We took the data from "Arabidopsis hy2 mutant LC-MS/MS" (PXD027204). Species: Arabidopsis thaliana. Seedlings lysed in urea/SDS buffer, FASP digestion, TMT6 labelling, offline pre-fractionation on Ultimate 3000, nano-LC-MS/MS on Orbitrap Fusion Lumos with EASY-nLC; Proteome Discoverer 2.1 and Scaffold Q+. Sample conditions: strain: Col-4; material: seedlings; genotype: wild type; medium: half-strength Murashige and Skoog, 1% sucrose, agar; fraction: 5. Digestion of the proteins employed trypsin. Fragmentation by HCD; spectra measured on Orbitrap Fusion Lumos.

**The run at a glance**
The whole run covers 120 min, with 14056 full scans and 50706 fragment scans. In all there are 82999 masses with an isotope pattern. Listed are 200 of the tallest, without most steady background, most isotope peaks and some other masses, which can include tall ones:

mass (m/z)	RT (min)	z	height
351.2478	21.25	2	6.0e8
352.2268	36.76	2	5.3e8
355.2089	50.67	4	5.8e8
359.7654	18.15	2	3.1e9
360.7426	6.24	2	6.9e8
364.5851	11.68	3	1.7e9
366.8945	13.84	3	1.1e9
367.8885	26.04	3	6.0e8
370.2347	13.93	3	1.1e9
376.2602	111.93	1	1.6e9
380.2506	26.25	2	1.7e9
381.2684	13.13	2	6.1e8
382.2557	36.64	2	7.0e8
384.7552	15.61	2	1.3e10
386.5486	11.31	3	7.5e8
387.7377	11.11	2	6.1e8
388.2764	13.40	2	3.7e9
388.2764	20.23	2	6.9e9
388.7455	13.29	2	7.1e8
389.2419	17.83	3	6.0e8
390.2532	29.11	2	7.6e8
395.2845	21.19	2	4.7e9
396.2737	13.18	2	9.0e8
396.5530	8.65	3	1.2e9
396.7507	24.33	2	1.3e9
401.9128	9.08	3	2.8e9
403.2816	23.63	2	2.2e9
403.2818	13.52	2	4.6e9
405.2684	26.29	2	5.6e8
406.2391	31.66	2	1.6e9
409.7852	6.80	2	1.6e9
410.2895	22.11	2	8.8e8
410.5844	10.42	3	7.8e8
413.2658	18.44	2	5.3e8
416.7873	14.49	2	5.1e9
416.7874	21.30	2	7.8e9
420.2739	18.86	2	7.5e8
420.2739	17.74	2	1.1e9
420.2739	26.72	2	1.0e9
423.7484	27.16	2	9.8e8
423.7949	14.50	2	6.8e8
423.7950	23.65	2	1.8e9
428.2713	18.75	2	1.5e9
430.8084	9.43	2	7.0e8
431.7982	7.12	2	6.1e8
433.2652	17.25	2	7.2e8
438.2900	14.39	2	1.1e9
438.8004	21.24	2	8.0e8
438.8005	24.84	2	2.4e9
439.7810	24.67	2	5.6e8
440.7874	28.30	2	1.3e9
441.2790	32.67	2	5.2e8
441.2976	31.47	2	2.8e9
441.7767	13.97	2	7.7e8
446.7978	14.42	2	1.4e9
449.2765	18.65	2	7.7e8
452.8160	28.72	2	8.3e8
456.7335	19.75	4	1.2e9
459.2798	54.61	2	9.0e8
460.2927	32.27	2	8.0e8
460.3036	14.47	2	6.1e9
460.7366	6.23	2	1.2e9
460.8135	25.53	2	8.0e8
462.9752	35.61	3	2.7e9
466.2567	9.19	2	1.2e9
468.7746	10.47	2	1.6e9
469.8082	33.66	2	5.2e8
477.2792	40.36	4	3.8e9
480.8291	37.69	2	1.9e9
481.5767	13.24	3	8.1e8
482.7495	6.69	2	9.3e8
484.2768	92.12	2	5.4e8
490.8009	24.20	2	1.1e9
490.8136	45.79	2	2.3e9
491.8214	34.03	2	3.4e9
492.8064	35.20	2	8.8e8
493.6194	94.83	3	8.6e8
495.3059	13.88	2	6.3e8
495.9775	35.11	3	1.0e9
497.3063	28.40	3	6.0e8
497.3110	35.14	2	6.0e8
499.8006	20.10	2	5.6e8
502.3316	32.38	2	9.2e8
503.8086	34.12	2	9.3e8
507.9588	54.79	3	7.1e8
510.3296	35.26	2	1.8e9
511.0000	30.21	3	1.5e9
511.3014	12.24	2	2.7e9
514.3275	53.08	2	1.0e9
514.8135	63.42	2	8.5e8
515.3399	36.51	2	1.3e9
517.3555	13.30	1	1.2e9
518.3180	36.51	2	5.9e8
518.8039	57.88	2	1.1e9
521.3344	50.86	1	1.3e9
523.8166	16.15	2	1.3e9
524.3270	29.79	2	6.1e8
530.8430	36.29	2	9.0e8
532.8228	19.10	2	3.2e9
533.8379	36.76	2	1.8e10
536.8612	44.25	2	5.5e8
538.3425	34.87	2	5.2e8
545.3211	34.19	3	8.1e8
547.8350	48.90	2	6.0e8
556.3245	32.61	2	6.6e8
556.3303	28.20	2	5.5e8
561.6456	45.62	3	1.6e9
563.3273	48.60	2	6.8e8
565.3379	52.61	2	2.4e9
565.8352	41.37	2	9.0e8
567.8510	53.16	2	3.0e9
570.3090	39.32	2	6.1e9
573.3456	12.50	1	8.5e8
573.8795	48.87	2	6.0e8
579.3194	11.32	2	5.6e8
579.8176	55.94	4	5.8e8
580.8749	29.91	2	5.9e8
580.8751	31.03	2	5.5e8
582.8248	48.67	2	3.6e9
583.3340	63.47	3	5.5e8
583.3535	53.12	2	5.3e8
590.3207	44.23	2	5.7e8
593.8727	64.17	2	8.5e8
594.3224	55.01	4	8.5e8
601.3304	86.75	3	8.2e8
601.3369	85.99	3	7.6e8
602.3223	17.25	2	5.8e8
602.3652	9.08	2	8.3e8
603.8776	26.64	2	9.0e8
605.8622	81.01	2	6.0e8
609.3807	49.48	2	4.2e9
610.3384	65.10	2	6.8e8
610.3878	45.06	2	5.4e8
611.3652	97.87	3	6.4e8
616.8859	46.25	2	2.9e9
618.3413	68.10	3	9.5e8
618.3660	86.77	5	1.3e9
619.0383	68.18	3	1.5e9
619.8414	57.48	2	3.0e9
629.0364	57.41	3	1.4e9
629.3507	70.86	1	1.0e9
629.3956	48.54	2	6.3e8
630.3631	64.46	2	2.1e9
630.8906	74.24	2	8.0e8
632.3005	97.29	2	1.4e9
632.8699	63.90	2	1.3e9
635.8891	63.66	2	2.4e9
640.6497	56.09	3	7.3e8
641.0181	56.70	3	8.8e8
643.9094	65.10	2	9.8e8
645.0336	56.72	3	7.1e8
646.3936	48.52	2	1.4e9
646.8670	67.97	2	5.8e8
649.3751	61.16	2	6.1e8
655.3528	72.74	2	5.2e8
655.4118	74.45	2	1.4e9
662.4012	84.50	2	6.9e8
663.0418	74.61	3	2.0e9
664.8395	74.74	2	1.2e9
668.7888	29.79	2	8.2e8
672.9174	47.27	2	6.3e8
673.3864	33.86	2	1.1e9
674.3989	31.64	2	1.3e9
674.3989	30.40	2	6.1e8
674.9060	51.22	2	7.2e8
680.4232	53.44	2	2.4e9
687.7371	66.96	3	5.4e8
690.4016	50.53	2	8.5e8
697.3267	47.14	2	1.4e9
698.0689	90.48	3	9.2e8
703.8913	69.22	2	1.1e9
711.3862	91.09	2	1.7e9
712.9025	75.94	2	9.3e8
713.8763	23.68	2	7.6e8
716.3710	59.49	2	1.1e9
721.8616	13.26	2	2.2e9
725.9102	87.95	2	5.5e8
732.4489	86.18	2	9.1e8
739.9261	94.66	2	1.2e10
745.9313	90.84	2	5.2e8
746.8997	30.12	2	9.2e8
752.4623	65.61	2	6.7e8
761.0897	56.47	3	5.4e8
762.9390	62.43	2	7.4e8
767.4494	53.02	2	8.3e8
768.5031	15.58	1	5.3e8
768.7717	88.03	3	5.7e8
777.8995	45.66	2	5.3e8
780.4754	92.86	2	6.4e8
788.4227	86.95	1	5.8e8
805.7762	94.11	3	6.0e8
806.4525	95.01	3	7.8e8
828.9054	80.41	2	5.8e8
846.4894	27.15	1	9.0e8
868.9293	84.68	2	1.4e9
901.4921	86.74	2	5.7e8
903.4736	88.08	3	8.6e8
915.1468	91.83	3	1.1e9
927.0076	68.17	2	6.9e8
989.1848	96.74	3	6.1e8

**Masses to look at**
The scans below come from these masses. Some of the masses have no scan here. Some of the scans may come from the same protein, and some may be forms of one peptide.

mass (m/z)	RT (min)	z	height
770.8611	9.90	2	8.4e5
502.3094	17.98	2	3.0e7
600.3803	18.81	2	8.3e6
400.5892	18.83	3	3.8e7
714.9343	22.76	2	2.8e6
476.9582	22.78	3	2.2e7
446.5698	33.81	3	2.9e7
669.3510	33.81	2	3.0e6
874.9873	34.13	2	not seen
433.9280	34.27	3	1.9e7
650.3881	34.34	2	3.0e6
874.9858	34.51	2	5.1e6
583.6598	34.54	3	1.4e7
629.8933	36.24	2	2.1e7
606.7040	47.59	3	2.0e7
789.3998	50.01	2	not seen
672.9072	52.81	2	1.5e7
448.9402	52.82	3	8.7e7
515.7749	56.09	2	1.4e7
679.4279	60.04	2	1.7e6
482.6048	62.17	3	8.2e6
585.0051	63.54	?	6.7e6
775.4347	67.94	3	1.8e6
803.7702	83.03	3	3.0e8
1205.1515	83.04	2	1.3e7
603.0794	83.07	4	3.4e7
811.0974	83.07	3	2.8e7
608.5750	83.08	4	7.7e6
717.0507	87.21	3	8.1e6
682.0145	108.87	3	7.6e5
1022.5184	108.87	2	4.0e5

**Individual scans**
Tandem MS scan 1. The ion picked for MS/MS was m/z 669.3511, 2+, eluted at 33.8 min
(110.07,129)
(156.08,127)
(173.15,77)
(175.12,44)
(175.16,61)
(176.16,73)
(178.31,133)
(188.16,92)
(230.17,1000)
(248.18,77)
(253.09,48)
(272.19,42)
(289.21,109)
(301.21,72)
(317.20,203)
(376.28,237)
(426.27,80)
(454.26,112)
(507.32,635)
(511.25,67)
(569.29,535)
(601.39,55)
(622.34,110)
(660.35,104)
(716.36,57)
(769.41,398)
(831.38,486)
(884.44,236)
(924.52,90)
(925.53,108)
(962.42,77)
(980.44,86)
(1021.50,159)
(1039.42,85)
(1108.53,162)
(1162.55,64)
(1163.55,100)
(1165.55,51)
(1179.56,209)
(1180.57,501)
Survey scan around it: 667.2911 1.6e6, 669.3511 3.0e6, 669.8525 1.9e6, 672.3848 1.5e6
Marked peaks: 376.28: y1 +K(tmt) | 507.32: y2 +M | 622.34: y3 +D | 769.41: y4 +F | 884.44: y5 +D | 1021.50: y6 +H | 511.25: y6^2+ | 317.20: b1 +(tmt)-S | 454.26: b2 +H | 569.29: b3 +D | 716.36: b4 +F | 831.38: b5 +D | 962.42: b6 +M | 289.21: a1 | 426.27: a2 | 660.35: p-18^2+ | 253.09: int(HD) | 110.07: H immonium | 230.17: intact tag
Interpretation: (tmt)-SHDFDMK(tmt) [0.99]

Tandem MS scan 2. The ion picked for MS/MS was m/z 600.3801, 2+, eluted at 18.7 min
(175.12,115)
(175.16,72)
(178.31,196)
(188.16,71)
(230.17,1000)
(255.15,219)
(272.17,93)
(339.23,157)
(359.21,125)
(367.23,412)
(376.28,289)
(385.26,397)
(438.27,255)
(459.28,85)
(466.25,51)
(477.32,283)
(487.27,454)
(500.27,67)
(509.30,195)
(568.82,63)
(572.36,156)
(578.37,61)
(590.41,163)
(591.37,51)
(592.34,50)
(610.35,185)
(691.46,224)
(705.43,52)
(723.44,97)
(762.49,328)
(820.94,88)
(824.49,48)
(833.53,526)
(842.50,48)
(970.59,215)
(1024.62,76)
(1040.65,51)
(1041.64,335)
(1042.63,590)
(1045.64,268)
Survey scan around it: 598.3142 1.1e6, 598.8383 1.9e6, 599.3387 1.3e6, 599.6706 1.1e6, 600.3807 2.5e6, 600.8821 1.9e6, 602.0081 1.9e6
Marked peaks: 376.28: y1 +K(tmt) | 477.32: y2 +T | 590.41: y3 +L | 691.46: y4 +T | 762.49: y5 +A | 833.53: y6 +A | 367.23: b1 +(tmt)-H | 438.27: b2 +A | 509.30: b3 +A | 610.35: b4 +T | 723.44: b5 +L | 824.49: b6 +T | 592.34: b4-18 | 705.43: b5-18 | 339.23: a1 | 591.37: p-18^2+ | 230.17: intact tag
Interpretation: (tmt)-HAATLTK(tmt) [0.99]

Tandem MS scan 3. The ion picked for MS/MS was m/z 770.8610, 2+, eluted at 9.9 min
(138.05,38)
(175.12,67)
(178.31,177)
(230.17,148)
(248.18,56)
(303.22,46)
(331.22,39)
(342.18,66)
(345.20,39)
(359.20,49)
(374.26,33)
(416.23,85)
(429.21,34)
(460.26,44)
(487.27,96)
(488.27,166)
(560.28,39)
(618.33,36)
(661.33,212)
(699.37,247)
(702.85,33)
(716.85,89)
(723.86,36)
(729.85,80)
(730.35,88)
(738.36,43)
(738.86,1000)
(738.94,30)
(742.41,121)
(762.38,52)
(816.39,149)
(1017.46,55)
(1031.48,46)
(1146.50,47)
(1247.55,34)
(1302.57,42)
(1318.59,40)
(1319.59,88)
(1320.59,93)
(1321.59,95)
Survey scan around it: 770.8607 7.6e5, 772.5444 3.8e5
Marked peaks: 175.12: y1 +R | 359.20: y3 +PS | 560.28: y5 +NS | 661.33: y6 +T | 331.22: b1 +(tmt)-T | 460.26: b2 +E | 618.33: b4 +TG | 342.18: y3-17 | 429.21: y4-17 | 1017.46: y10-64 | 1146.50: y11-64 | 816.39: b6-64 | 1031.48: b8-64 | 303.22: a1 | 738.86: p-64^2+ | 230.17: intact tag
Interpretation: (tmt)-TETGM(ox)DTNSPSR [0.99]

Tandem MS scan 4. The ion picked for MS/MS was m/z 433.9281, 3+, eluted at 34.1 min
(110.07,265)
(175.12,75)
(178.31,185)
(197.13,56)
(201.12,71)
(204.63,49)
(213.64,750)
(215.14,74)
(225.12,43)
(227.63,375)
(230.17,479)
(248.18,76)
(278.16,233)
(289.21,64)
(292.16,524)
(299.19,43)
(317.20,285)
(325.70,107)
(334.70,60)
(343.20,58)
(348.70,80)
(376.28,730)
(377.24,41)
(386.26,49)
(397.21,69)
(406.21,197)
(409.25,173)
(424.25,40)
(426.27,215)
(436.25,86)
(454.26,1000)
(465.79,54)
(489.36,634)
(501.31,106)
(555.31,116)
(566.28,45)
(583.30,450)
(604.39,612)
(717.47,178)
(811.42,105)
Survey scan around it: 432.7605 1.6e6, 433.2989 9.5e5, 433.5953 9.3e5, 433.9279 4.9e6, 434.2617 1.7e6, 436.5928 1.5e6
Marked peaks: 376.28: y1 +K(tmt) | 489.36: y2 +L | 604.39: y3 +D | 717.47: y4 +L | 317.20: b1 +(tmt)-S | 454.26: b2 +H | 227.63: b2^2+ | 583.30: b3 +E | 292.16: b3^2+ | 348.70: b4^2+ +L | 811.42: b5 +D | 406.21: b5^2+ | 436.25: b2-18 | 397.21: b5-18^2+ | 289.21: a1 | 426.27: a2 | 555.31: a3 | 110.07: H immonium | 230.17: intact tag
Interpretation: (tmt)-SHELDLK(tmt) [0.99]

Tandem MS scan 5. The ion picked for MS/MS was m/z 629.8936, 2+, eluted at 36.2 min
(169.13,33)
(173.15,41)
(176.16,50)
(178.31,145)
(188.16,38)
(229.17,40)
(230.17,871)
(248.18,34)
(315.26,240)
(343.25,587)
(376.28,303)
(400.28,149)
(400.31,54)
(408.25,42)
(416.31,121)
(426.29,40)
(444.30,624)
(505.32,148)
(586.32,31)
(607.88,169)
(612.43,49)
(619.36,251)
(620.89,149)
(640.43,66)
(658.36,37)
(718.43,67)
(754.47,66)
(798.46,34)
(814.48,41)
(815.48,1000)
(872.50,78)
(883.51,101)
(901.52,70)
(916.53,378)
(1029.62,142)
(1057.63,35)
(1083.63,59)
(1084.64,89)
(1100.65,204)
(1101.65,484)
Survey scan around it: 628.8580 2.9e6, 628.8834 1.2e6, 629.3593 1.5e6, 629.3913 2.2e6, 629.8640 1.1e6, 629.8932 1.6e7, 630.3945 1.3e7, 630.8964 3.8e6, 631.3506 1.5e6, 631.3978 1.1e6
Marked peaks: 376.28: y1 +K(tmt) | 505.32: y2 +E | 619.36: y3 +N | 718.43: y4 +V | 815.48: y5 +P | 408.25: y5^2+ | 916.53: y6 +T | 343.25: b1 +(tmt)-L | 444.30: b2 +T | 640.43: b4 +PV | 754.47: b5 +N | 883.51: b6 +E | 798.46: y5-17 | 426.29: b2-18 | 315.26: a1 | 416.31: a2 | 612.43: a4 | 620.89: p-18^2+ | 230.17: intact tag
Interpretation: (tmt)-LTPVNEK(tmt) [0.99]

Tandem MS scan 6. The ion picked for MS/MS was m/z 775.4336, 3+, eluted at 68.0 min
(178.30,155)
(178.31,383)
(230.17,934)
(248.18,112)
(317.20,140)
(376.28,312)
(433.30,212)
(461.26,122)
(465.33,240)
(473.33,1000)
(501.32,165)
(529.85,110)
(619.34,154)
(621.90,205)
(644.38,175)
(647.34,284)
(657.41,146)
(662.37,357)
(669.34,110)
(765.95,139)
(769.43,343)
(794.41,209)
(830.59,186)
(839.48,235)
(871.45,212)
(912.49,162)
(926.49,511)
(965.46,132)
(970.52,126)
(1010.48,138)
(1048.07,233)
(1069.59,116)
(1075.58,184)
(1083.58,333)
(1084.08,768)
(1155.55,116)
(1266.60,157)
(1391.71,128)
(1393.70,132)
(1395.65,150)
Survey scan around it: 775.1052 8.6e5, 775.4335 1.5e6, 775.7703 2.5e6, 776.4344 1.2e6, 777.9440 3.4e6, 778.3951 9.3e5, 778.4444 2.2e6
Marked peaks: 376.28: y1 +K(tmt) | 473.33: y2 +P | 830.59: y3 +K(tmt) | 465.33: y4^2+ +V | 529.85: y5^2+ +E | 765.95: y11^2+ | 839.48: y12^2+ +F | 317.20: b1 +(tmt)-S | 461.26: b3 +SG | 647.34: b4 +W | 794.41: b5 +F | 965.46: b8 +GGG | 1266.60: b11 +ATE | 1395.65: b12 +E | 926.49: b14^2+ +VK(tmt) | 619.34: a4 | 769.43: p-18^3+ | 230.17: intact tag
Interpretation: (tmt)-SSGWFGGGATEEVK(tmt)PK(tmt) [0.99]

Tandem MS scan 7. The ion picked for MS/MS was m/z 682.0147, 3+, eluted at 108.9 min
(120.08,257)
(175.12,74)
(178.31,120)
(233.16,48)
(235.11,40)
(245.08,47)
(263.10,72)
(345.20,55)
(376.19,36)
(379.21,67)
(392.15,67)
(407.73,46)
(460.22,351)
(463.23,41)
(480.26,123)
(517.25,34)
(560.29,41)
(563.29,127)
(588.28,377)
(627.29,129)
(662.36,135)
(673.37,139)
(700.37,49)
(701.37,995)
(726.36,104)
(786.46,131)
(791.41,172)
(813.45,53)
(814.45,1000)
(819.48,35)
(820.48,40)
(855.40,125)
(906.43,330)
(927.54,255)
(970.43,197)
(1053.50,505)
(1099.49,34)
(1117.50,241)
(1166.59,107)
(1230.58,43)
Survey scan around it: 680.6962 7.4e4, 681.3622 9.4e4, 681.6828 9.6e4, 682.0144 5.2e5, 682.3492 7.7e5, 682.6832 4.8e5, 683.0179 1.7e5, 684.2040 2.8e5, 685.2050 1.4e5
Marked peaks: 175.12: y1 +R | 379.21: y3 +GF | 480.26: y4 +T | 627.29: y5 +M(ox) | 726.36: y6 +V | 855.40: y7 +E | 970.43: y8 +D | 1117.50: y9 +F | 1230.58: y10 +I | 345.20: b1 +(tmt)-D | 460.22: b2 +N(deam) | 517.25: b3 +G | 588.28: b4 +A | 701.37: b5 +L | 814.45: b6 +L | 927.54: b7 +I | 463.23: y4-17 | 563.29: y5-64 | 662.36: y6-64 | 791.41: y7-64 | 906.43: y8-64 | 1053.50: y9-64 | 1099.49: y9-18 | 1166.59: y10-64 | 560.29: a4 | 673.37: a5 | 786.46: a6 | 235.11: int(FD-28) | 245.08: int(DE) | 263.10: int(FD) | 376.19: int(IFD) | 392.15: int(FDE) | 120.08: F immonium
Interpretation: (tmt)-DN(deam)GALLIFDEVM(ox)TGFR [0.99]

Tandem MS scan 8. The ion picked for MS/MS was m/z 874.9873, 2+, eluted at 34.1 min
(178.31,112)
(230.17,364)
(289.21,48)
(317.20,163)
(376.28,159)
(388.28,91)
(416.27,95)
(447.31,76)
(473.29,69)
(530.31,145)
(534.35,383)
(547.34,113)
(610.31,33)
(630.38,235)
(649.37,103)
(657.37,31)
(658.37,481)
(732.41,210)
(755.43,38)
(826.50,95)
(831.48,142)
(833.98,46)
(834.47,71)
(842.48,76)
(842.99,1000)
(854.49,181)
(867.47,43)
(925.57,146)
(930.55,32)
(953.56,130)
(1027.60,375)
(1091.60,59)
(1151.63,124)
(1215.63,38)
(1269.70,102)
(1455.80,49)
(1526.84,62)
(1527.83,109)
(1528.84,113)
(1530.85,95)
Marked peaks: 376.28: y1 +K(tmt) | 447.31: y2 +A | 534.35: y3 +S | 649.37: y4 +D | 1091.60: y8 | 317.20: b1 +(tmt)-S | 416.27: b2 +V | 473.29: b3 +G | 530.31: b4 +G | 658.37: b5 +Q | 755.43: b6 +P | 854.49: b7 +V | 953.56: b8 +V | 1215.63: b10 +M(ox)D | 732.41: y5-64 | 831.48: y6-64 | 930.55: y7-64 | 1027.60: y8-64 | 1269.70: y11-64 | 1151.63: b10-64 | 289.21: a1 | 388.28: a2 | 630.38: a5 | 826.50: a7 | 925.57: a8 | 842.99: p-64^2+ | 230.17: intact tag
Interpretation: (tmt)-SVGGQPVVM(ox)DSAK(tmt) [0.99]

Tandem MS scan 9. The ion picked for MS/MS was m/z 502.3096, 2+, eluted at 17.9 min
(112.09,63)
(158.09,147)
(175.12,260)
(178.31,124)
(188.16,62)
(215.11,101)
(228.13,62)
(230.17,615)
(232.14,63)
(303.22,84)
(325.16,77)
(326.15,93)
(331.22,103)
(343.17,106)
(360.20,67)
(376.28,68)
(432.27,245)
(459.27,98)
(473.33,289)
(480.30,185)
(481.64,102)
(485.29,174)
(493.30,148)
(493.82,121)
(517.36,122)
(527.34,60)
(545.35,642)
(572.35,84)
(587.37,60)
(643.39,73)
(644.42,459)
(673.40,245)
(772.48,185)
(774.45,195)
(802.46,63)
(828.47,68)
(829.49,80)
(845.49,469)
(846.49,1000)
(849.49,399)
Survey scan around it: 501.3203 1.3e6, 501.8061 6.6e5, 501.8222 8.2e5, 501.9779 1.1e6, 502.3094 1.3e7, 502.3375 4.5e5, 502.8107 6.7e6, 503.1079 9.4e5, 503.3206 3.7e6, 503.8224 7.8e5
Marked peaks: 175.12: y1 +R | 232.14: y2 +G | 360.20: y3 +Q | 459.27: y4 +V | 572.35: y5 +I | 673.40: y6 +T | 331.22: b1 +(tmt)-T | 432.27: b2 +T | 545.35: b3 +I | 644.42: b4 +V | 772.48: b5 +Q | 158.09: y1-17 | 215.11: y2-17 | 343.17: y3-17 | 527.34: b3-18 | 303.22: a1 | 517.36: a3 | 493.30: p-18^2+ | 228.13: int(VQ) | 112.09: R-17 immonium | 230.17: intact tag
Interpretation: (tmt)-TTIVQGR [0.99]

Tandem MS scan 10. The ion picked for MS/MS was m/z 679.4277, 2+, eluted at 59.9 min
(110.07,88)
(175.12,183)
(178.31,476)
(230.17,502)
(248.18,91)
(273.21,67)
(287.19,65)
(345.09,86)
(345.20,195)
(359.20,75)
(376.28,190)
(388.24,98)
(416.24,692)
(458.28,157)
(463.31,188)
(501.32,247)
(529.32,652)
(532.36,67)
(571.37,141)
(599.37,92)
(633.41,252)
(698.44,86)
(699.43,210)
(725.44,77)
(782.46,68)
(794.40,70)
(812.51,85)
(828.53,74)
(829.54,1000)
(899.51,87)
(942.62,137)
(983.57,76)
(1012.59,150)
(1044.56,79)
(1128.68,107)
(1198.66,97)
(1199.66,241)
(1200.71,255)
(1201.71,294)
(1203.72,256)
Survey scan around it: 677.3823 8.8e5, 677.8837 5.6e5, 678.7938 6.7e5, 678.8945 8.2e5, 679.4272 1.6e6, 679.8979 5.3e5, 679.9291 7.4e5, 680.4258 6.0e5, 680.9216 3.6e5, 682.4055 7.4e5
Marked peaks: 376.28: y1 +K(tmt) | 463.31: y2 +S | 633.41: y4 +GL | 829.54: y6 +PV | 942.62: y7 +I | 287.19: b1 +(tmt)-G | 416.24: b2 +E | 529.32: b3 +I | 725.44: b5 +PV | 782.46: b6 +G | 812.51: y6-17 | 388.24: a2 | 501.32: a3 | 230.17: intact tag
Interpretation: (tmt)-GEIPVGLSK(tmt) [0.99]

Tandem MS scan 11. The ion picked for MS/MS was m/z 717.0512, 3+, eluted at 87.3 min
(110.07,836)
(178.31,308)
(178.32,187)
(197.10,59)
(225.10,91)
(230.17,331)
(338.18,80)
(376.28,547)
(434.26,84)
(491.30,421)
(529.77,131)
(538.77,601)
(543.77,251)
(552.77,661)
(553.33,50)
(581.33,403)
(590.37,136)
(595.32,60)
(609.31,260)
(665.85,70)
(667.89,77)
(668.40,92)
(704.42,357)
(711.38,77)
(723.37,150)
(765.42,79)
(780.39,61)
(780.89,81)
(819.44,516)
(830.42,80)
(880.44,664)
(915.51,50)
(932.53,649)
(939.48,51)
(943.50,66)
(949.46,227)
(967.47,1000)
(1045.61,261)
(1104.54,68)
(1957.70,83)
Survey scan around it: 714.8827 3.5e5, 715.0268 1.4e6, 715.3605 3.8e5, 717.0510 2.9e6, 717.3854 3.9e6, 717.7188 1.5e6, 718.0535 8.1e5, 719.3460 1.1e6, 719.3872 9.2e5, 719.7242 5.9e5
Marked peaks: 376.28: y1 +K(tmt) | 491.30: y2 +D | 590.37: y3 +V | 704.42: y4 +N | 819.44: y5 +D | 932.53: y6 +L | 1045.61: y7 +L | 434.26: b2 +(tmt)-GF | 581.33: b3 +F | 765.42: b5 +PS | 880.44: b6 +D | 967.47: b7 +S | 1104.54: b8 +H | 552.77: b8^2+ | 609.31: b9^2+ +L | 665.85: b10^2+ +L | 723.37: b11^2+ +D | 780.39: b12^2+ +N | 915.51: y6-17 | 949.46: b7-18 | 543.77: b8-18^2+ | 553.33: a3 | 939.48: a7 | 711.38: p-17^3+ | 197.10: int(SH-28) | 225.10: int(SH) | 338.18: int(SHL) | 110.07: H immonium | 230.17: intact tag | 780.89: b12^2+ isotope
Interpretation: (tmt)-GFFPSDSHLLDNVDK(tmt) [0.99]

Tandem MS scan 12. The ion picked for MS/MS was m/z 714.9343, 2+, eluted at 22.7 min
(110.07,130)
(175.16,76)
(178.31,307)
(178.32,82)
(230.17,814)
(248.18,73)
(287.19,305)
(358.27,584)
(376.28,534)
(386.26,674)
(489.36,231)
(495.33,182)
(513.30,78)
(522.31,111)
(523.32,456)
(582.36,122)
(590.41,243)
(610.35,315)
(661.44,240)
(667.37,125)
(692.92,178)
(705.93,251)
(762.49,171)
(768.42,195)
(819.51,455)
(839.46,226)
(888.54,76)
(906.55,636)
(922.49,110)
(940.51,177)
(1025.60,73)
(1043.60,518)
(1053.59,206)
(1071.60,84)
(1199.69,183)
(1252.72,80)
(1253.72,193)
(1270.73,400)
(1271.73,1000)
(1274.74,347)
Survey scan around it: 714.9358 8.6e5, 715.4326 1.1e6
Marked peaks: 376.28: y1 +K(tmt) | 489.36: y2 +L | 590.41: y3 +T | 661.44: y4 +A | 762.49: y5 +T | 819.51: y6 +G | 906.55: y7 +S | 1043.60: y8 +H | 522.31: y8^2+ | 287.19: b1 +(tmt)-G | 386.26: b2 +V | 523.32: b3 +H | 610.35: b4 +S | 667.37: b5 +G | 768.42: b6 +T | 839.46: b7 +A | 940.51: b8 +T | 1053.59: b9 +L | 888.54: y7-18 | 1025.60: y8-18 | 513.30: y8-18^2+ | 922.49: b8-18 | 358.27: a2 | 495.33: a3 | 582.36: a4 | 705.93: p-18^2+ | 110.07: H immonium | 230.17: intact tag
Interpretation: (tmt)-GVHSGTATLK(tmt) [0.99]

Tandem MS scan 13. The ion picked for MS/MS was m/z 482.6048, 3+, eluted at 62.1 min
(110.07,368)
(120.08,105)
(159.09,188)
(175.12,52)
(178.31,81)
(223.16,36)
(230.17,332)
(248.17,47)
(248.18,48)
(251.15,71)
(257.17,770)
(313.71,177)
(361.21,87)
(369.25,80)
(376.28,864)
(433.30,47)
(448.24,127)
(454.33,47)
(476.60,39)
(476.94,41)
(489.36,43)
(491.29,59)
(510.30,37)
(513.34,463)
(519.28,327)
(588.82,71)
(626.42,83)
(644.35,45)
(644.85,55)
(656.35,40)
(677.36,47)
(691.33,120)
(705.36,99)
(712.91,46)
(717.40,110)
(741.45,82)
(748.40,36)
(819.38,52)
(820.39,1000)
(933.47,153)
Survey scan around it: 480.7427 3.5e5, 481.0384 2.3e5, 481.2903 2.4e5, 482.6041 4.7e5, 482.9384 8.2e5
Marked peaks: 376.28: y1 +K(tmt) | 513.34: y2 +H | 257.17: y2^2+ | 626.42: y3 +L | 313.71: y3^2+ | 741.45: y4 +D | 361.21: b1 +(tmt)-M | 448.24: b2 +S | 519.28: b3 +A | 705.36: b4 +W | 820.39: b5 +D | 933.47: b6 +L | 491.29: a3 | 677.36: a4 | 476.60: p-18^3+ | 223.16: int(LH-28) | 251.15: int(LH) | 110.07: H immonium | 159.09: W immonium | 230.17: intact tag | 476.94: p-18^3+ isotope
Interpretation: (tmt)-MSAWDLHK(tmt) [0.99]

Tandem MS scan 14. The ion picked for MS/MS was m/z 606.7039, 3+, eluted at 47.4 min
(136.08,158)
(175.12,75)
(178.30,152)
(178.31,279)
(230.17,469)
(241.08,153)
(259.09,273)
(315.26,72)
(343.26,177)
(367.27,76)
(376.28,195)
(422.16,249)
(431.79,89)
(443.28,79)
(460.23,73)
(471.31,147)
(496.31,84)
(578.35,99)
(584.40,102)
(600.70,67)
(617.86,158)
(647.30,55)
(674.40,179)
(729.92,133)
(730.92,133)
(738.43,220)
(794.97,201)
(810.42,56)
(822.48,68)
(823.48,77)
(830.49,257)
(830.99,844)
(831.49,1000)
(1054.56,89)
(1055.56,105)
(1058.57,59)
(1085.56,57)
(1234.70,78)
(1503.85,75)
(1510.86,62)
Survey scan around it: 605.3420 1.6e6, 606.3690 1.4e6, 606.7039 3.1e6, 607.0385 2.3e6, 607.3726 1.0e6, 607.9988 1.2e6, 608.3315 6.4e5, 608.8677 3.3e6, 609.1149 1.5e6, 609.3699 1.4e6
Marked peaks: 376.28: y1 +K(tmt) | 367.27: y2^2+ +K(tmt) | 431.79: y3^2+ +E | 496.31: y4^2+ +E | 1234.70: y7 +GGE | 617.86: y7^2+ | 674.40: y8^2+ +I | 738.43: y9^2+ +Q | 343.26: b1 +(tmt)-L | 471.31: b2 +Q | 584.40: b3 +I | 1085.56: b8 | 729.92: y9-17^2+ | 315.26: a1 | 600.70: p-18^3+ | 230.17: intact tag
Interpretation: (tmt)-LQIGGEEEK(tmt)K(tmt) [0.99]

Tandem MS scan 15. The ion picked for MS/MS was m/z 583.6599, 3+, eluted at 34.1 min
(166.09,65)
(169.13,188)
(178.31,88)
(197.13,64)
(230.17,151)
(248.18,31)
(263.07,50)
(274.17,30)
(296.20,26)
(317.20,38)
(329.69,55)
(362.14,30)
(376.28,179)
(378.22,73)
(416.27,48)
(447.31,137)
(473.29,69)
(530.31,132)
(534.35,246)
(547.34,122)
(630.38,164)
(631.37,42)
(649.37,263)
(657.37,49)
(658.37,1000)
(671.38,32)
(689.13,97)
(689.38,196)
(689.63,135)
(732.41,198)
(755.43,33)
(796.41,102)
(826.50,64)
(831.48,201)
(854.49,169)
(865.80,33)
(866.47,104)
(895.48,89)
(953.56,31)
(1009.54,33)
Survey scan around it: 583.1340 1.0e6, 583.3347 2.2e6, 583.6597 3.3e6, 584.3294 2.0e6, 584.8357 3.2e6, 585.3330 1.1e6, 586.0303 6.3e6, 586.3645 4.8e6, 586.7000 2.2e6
The same neutral mass as scan 8, in a different charge state and at about the same time. Shared peaks include scan 8's b5, b6, b7, b8, y1, y2, y3 and y4.
Marked peaks: 376.28: y1 +K(tmt) | 447.31: y2 +A | 534.35: y3 +S | 649.37: y4 +D | 796.41: y5 +M(ox) | 895.48: y6 +V | 317.20: b1 +(tmt)-S | 416.27: b2 +V | 473.29: b3 +G | 530.31: b4 +G | 658.37: b5 +Q | 755.43: b6 +P | 854.49: b7 +V | 953.56: b8 +V | 732.41: y5-64 | 831.48: y6-64 | 630.38: a5 | 826.50: a7 | 169.13: int(PV-28) | 197.13: int(PV) | 263.07: int(M(ox)D) | 296.20: int(PVV) | 362.14: int(VM(ox)D) | 230.17: intact tag
Interpretation: (tmt)-SVGGQPVVM(ox)DSAK(tmt) [0.99]

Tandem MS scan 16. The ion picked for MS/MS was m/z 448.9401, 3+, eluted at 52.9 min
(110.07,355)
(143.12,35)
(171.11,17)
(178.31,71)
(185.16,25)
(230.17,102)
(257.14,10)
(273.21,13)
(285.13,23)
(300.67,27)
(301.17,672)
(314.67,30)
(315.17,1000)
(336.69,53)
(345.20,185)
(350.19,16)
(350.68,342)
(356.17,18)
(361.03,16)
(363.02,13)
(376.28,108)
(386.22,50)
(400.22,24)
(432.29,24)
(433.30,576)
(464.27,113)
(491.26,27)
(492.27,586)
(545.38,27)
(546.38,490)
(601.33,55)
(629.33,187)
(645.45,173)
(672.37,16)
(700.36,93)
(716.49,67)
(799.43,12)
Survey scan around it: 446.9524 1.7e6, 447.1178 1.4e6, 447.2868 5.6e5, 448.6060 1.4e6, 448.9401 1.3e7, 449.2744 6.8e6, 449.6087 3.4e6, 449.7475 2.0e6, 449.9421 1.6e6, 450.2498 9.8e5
Marked peaks: 376.28: y1 +K(tmt) | 433.30: y2 +G | 546.38: y3 +I | 645.45: y4 +V | 716.49: y5 +A | 345.20: b1 +(tmt)-D | 492.27: b2 +F | 629.33: b3 +H | 315.17: b3^2+ | 700.36: b4 +A | 350.68: b4^2+ | 799.43: b5 +V | 400.22: b5^2+ | 464.27: a2 | 601.33: a3 | 672.37: a4 | 143.12: int(AV-28) | 171.11: int(AV) | 257.14: int(FH-28) | 285.13: int(FH) | 356.17: int(FHA) | 110.07: H immonium | 230.17: intact tag
Interpretation: (tmt)-DFHAVIGK(tmt) [0.99]

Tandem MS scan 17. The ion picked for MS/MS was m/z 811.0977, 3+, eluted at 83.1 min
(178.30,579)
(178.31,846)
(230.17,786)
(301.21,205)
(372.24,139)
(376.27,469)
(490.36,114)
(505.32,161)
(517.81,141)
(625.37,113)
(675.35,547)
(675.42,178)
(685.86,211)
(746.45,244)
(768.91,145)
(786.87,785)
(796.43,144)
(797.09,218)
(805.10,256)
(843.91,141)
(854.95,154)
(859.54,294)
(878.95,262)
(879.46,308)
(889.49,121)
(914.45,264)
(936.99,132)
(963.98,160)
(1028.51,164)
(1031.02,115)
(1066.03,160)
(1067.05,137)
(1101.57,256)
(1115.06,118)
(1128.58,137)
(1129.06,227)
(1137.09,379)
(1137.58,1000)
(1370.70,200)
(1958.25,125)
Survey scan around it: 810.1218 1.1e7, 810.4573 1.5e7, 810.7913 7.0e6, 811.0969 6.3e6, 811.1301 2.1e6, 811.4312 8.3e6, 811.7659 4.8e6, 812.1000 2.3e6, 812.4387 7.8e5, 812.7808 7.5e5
Marked peaks: 376.27: y1 +K(tmt) | 505.32: y2 +E | 675.42: y4 +AV | 746.45: y5 +A | 859.54: y6 +I | 1370.70: y10 | 685.86: y10^2+ | 1066.03: y18^2+ | 301.21: b1 +(tmt)-A | 372.24: b2 +A | 675.35: b5 +TSD | 889.49: b7 +TL | 805.10: p-18^3+ | 230.17: intact tag
Interpretation: (tmt)-AATSDTLTAPYNDIAAVEK(tmt) + a sodium ion in place of a proton (+21.982 Da) (site open) [0.90]

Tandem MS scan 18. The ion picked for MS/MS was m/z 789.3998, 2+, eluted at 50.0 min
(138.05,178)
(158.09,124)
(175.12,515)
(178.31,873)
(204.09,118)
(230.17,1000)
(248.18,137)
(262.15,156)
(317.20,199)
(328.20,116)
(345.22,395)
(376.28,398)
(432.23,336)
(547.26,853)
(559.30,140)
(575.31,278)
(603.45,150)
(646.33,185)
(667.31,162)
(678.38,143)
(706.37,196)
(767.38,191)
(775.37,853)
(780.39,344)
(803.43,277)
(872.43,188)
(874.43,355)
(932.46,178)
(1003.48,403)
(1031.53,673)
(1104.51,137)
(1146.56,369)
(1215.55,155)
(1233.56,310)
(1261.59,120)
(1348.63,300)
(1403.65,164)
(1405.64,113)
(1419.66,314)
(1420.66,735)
Marked peaks: 175.12: y1 +R | 345.22: y3 +LG | 575.31: y5 +TE | 803.43: y7 +VE | 932.46: y8 +E | 1031.53: y9 +V | 1146.56: y10 +D | 1261.59: y11 +D | 317.20: b1 +(tmt)-S | 432.23: b2 +D | 547.26: b3 +D | 646.33: b4 +V | 775.37: b5 +E | 874.43: b6 +V | 1003.48: b7 +E | 1233.56: b9 +TE | 158.09: y1-17 | 328.20: y3-17 | 1215.55: b9-18 | 780.39: p-18^2+ | 230.17: intact tag
Interpretation: (tmt)-SDDVEVETELGR [0.99]

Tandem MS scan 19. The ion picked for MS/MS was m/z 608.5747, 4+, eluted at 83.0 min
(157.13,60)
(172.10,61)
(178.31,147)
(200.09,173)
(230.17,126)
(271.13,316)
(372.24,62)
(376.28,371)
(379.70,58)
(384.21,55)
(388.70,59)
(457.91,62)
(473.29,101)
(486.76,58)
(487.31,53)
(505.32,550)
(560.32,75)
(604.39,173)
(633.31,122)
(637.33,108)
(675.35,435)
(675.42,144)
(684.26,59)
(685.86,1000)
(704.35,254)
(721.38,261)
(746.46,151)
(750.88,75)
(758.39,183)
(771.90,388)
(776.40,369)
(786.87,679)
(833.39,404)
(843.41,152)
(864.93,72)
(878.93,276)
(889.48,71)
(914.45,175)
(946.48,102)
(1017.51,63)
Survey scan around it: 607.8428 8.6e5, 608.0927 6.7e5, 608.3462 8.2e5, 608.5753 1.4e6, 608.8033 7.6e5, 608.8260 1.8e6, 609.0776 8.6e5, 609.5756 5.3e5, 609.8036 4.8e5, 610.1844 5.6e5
The same neutral mass as scan 17, in a different charge state and at about the same time. The peaks in common include scan 17's b2, b5, b7, y1, y2, y4, y5 and y10^2+.
Marked peaks: 376.28: y1 +K(tmt) | 505.32: y2 +E | 604.39: y3 +V | 675.42: y4 +A | 746.46: y5 +A | 637.33: y9^2+ | 685.86: y10^2+ +P | 721.38: y11^2+ +A | 771.90: y12^2+ +T | 372.24: b2 +(tmt)-AA | 473.29: b3 +T | 560.32: b4 +S | 675.35: b5 +D | 776.40: b6 +T | 889.48: b7 +L | 487.31: y2-18 | 758.39: b6-18 | 230.17: intact tag
Interpretation: (tmt)-AATSDTLTAPYNDIAAVEK(tmt) and a sodium ion in place of a proton (+21.982 Da), position not fixed by the fragments [0.90]

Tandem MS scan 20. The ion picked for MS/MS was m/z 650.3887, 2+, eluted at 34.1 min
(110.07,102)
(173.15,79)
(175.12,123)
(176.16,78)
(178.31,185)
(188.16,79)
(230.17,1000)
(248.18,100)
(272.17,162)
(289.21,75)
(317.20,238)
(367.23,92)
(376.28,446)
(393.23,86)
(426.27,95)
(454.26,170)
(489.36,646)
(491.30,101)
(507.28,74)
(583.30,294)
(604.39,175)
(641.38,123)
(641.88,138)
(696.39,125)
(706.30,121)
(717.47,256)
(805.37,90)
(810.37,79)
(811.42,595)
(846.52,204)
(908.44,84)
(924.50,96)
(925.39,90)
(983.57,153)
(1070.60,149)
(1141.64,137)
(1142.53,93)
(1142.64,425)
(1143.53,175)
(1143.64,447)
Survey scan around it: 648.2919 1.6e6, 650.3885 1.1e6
The same neutral mass as scan 4, at another charge and at about the same time. Shared peaks include scan 4's b1, b2, b3, b5, y1, y2, y3 and y4.
Marked peaks: 376.28: y1 +K(tmt) | 489.36: y2 +L | 604.39: y3 +D | 717.47: y4 +L | 846.52: y5 +E | 983.57: y6 +H | 317.20: b1 +(tmt)-S | 454.26: b2 +H | 583.30: b3 +E | 696.39: b4 +L | 811.42: b5 +D | 924.50: b6 +L | 289.21: a1 | 426.27: a2 | 641.38: p-18^2+ | 110.07: H immonium | 230.17: intact tag | 641.88: p-18^2+ isotope
Interpretation: (tmt)-SHELDLK(tmt) [0.99]

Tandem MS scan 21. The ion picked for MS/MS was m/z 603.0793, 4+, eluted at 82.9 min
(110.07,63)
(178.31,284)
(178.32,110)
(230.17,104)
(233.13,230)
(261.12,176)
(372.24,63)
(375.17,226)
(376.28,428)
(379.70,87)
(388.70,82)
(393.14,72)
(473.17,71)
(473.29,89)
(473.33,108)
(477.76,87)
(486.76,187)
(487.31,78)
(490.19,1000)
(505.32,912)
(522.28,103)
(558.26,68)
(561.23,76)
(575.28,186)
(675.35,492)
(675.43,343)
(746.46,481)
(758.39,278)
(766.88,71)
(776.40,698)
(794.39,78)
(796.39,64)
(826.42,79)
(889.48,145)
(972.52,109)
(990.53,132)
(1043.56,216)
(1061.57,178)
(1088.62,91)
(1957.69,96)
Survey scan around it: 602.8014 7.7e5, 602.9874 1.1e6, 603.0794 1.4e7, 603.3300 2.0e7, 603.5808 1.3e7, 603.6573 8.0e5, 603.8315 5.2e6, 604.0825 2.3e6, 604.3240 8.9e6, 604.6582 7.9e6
Against scan 19, the neutral mass is about 21.98 Da lighter. Shared peaks include that scan's b3, b5, b6, b7, y1, y2, y4 and y5.
Marked peaks: 376.28: y1 +K(tmt) | 505.32: y2 +E | 675.43: y4 +AV | 746.46: y5 +A | 1088.62: y8 +NDI | 372.24: b2 +(tmt)-AA | 473.29: b3 +T | 675.35: b5 +SD | 776.40: b6 +T | 889.48: b7 +L | 990.53: b8 +T | 1061.57: b9 +A | 487.31: y2-18 | 758.39: b6-18 | 972.52: b8-18 | 1043.56: b9-18 | 233.13: int(PY-28) | 261.12: int(PY) | 375.17: int(PYN) | 393.14: int(YND) | 490.19: int(PYND) | 230.17: intact tag
Interpretation: (tmt)-AATSDTLTAPYNDIAAVEK(tmt) [0.99]

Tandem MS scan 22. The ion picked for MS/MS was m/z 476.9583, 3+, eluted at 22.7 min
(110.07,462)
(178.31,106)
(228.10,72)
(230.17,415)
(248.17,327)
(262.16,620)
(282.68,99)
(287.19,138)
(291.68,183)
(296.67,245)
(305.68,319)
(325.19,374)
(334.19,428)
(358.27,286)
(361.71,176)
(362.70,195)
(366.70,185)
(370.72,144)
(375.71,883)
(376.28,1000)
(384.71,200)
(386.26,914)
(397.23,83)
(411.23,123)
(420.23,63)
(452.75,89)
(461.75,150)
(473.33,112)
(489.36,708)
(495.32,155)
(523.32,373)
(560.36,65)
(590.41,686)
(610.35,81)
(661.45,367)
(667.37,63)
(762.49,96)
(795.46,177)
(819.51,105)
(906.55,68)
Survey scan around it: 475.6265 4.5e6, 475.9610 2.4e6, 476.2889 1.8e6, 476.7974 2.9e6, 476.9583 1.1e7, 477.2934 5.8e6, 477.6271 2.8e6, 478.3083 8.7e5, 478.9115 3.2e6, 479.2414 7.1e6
Same neutral mass as scan 12, at another charge and at about the same time. Shared peaks include that scan's b5, y1, y2, y3, y4, y5, y6 and y7.
Marked peaks: 376.28: y1 +K(tmt) | 489.36: y2 +L | 590.41: y3 +T | 661.45: y4 +A | 762.49: y5 +T | 819.51: y6 +G | 906.55: y7 +S | 287.19: b1 +(tmt)-G | 386.26: b2 +V | 523.32: b3 +H | 262.16: b3^2+ | 610.35: b4 +S | 305.68: b4^2+ | 667.37: b5 +G | 334.19: b5^2+ | 384.71: b6^2+ +T | 420.23: b7^2+ +A | 296.67: b4-18^2+ | 325.19: b5-18^2+ | 375.71: b6-18^2+ | 411.23: b7-18^2+ | 461.75: b8-18^2+ | 358.27: a2 | 495.32: a3 | 110.07: H immonium | 230.17: intact tag
Interpretation: (tmt)-GVHSGTATLK(tmt) [0.99]

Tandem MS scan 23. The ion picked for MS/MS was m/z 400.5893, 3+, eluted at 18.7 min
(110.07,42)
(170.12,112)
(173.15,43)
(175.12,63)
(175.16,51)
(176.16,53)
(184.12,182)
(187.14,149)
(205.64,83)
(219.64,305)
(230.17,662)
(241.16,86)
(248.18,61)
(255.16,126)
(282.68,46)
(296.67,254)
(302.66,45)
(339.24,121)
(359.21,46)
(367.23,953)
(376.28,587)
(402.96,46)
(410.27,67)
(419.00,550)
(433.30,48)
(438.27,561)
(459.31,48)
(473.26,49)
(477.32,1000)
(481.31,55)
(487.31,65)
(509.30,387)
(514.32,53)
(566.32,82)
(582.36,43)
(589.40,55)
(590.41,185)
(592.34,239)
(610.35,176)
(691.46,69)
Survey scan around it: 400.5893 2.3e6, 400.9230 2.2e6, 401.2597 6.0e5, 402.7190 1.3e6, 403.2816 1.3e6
Same neutral mass as scan 2, at another charge and at about the same time. Shared peaks include that scan's b1, b2, b3, b4, y1, y2, y3 and y4.
Marked peaks: 376.28: y1 +K(tmt) | 477.32: y2 +T | 590.41: y3 +L | 691.46: y4 +T | 367.23: b1 +(tmt)-H | 184.12: b1^2+ | 438.27: b2 +A | 219.64: b2^2+ | 509.30: b3 +A | 255.16: b3^2+ | 610.35: b4 +T | 459.31: y2-18 | 592.34: b4-18 | 296.67: b4-18^2+ | 339.24: a1 | 410.27: a2 | 481.31: a3 | 582.36: a4 | 110.07: H immonium | 230.17: intact tag
Interpretation: (tmt)-HAATLTK(tmt) [0.99]

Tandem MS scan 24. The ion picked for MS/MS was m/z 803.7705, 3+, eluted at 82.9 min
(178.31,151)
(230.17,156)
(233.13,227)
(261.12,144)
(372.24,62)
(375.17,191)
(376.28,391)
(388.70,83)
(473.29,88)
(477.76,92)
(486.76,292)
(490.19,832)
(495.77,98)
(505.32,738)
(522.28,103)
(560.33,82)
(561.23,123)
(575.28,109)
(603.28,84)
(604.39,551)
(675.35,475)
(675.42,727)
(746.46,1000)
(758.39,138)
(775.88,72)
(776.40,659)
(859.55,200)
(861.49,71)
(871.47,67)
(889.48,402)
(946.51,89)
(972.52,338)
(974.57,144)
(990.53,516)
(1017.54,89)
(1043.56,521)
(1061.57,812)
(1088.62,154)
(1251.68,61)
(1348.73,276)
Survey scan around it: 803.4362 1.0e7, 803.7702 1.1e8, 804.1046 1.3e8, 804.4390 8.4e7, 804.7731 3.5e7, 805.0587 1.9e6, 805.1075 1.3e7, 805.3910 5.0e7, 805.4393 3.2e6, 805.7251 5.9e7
Same neutral mass as scan 21, at another charge and at about the same time. The peaks in common include scan 21's b7, b8, b9, y1, y2, y4, y5 and y8.
Marked peaks: 376.28: y1 +K(tmt) | 505.32: y2 +E | 604.39: y3 +V | 675.42: y4 +A | 746.46: y5 +A | 859.55: y6 +I | 974.57: y7 +D | 1088.62: y8 +N | 1251.68: y9 +Y | 1348.73: y10 +P | 372.24: b2 +(tmt)-AA | 473.29: b3 +T | 560.33: b4 +S | 675.35: b5 +D | 776.40: b6 +T | 889.48: b7 +L | 990.53: b8 +T | 1061.57: b9 +A | 758.39: b6-18 | 871.47: b7-18 | 972.52: b8-18 | 1043.56: b9-18 | 861.49: a7 | 233.13: int(PY-28) | 261.12: int(PY) | 375.17: int(PYN) | 490.19: int(PYND) | 603.28: int(PYNDI) | 230.17: intact tag
Interpretation: (tmt)-AATSDTLTAPYNDIAAVEK(tmt) [0.99]

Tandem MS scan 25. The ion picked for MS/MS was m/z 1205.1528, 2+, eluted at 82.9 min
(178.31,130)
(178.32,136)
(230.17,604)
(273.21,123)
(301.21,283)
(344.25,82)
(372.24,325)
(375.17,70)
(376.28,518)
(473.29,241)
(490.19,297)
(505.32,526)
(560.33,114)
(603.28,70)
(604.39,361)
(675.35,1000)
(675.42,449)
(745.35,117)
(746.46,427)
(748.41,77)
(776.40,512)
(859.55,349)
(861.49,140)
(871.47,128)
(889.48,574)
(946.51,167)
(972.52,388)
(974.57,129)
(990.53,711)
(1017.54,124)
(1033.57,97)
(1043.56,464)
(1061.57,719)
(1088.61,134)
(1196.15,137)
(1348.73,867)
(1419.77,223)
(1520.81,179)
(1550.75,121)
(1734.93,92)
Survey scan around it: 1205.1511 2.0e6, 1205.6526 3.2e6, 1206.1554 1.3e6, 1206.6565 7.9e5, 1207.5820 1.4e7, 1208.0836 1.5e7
Same neutral mass as scan 24, at another charge and at about the same time. Shared peaks include that scan's y2, y3, y4, y5, y6, y7, y8 and y10.
Marked peaks: 376.28: y1 +K(tmt) | 505.32: y2 +E | 604.39: y3 +V | 675.42: y4 +A | 746.46: y5 +A | 859.55: y6 +I | 974.57: y7 +D | 1088.61: y8 +N | 1348.73: y10 +PY | 1419.77: y11 +A | 1520.81: y12 +T | 301.21: b1 +(tmt)-A | 372.24: b2 +A | 473.29: b3 +T | 560.33: b4 +S | 675.35: b5 +D | 776.40: b6 +T | 889.48: b7 +L | 990.53: b8 +T | 1061.57: b9 +A | 1550.75: b13 | 871.47: b7-18 | 972.52: b8-18 | 1043.56: b9-18 | 273.21: a1 | 344.25: a2 | 748.41: a6 | 861.49: a7 | 1033.57: a9 | 1196.15: p-18^2+ | 375.17: int(PYN) | 490.19: int(PYND) | 603.28: int(PYNDI) | 230.17: intact tag
Interpretation: (tmt)-AATSDTLTAPYNDIAAVEK(tmt) [0.99]

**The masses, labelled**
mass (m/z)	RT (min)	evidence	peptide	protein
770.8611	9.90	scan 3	(tmt)-TETGM(ox)DTNSPSR	RD29A
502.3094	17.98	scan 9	(tmt)-TTIVQGR	PIP
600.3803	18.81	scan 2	(tmt)-HAATLTK(tmt)	TSB1 (or a close relative)
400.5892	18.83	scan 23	(tmt)-HAATLTK(tmt)	TSB1 (or a close relative)
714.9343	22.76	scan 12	(tmt)-GVHSGTATLK(tmt)	TSB1 (or a close relative)
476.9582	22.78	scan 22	(tmt)-GVHSGTATLK(tmt)	TSB1 (or a close relative)
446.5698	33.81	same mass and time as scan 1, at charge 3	(tmt)-SHDFDMK(tmt)	RD29A
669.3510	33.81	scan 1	(tmt)-SHDFDMK(tmt)	RD29A
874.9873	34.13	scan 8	(tmt)-SVGGQPVVM(ox)DSAK(tmt)	GSA2
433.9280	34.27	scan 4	(tmt)-SHELDLK(tmt)	RD29A
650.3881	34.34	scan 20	(tmt)-SHELDLK(tmt)	RD29A
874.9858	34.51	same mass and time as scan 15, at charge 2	(tmt)-SVGGQPVVM(ox)DSAK(tmt)	GSA2
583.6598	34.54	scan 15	(tmt)-SVGGQPVVM(ox)DSAK(tmt)	GSA2
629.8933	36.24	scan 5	(tmt)-LTPVNEK(tmt)	RD29A
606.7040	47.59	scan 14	(tmt)-LQIGGEEEK(tmt)K(tmt)	RD29A
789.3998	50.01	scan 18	(tmt)-SDDVEVETELGR	RD29A
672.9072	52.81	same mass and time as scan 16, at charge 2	(tmt)-DFHAVIGK(tmt)	TSB1 (or a close relative)
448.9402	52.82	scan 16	(tmt)-DFHAVIGK(tmt)	TSB1 (or a close relative)
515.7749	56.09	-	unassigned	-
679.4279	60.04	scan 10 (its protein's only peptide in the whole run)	(tmt)-GEIPVGLSK(tmt)	RPK2 (rests on one peptide)
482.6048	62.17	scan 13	(tmt)-MSAWDLHK(tmt)	PIP
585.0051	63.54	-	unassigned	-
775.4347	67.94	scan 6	(tmt)-SSGWFGGGATEEVK(tmt)PK(tmt)	RD29A
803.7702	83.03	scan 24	(tmt)-AATSDTLTAPYNDIAAVEK(tmt)	GSA2
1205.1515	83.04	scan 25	(tmt)-AATSDTLTAPYNDIAAVEK(tmt)	GSA2
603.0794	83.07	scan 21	(tmt)-AATSDTLTAPYNDIAAVEK(tmt)	GSA2
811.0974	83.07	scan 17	(tmt)-AATSDTLTAPYNDIAAVEK(tmt) + a sodium ion in place of a proton (+21.982 Da) (site open)	GSA2
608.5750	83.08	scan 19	(tmt)-AATSDTLTAPYNDIAAVEK(tmt) + a sodium ion in place of a proton (+21.982 Da) (site open)	GSA2
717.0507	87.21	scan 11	(tmt)-GFFPSDSHLLDNVDK(tmt)	PIP
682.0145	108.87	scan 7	(tmt)-DN(deam)GALLIFDEVM(ox)TGFR	GSA2
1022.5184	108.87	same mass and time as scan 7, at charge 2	(tmt)-DN(deam)GALLIFDEVM(ox)TGFR	GSA2

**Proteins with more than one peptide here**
- Scans 1, 3, 4, 5, 6, 14, 18 and 20: 7 peptides of Low-temperature-induced 78 kDa protein (RD29A, Q06738). These scans cover residues 322-340, 403-409, 449-460, 536-542, 600-609 and 672-687 of its 710 residues.
- Scans 2, 12, 16, 22 and 23: 3 peptides of Tryptophan synthase beta chain 1, chloroplastic (TSB1, P14671). These scans cover residues 236-245, 281-288 and 345-351 of its 470 residues. Each could also come from a close relative.
- Scans 7, 8, 15, 17, 19, 21, 24 and 25: 3 peptides of Glutamate-1-semialdehyde 2,1-aminomutase 2, chloroplastic (GSA2, Q42522). These scans cover residues 75-87, 218-236 and 276-291 of its 472 residues.
- Scans 9, 11 and 13: 3 peptides of Proline iminopeptidase (PIP, P93732). These scans cover residues 301-315, 321-327 and 335-342 of its 380 residues.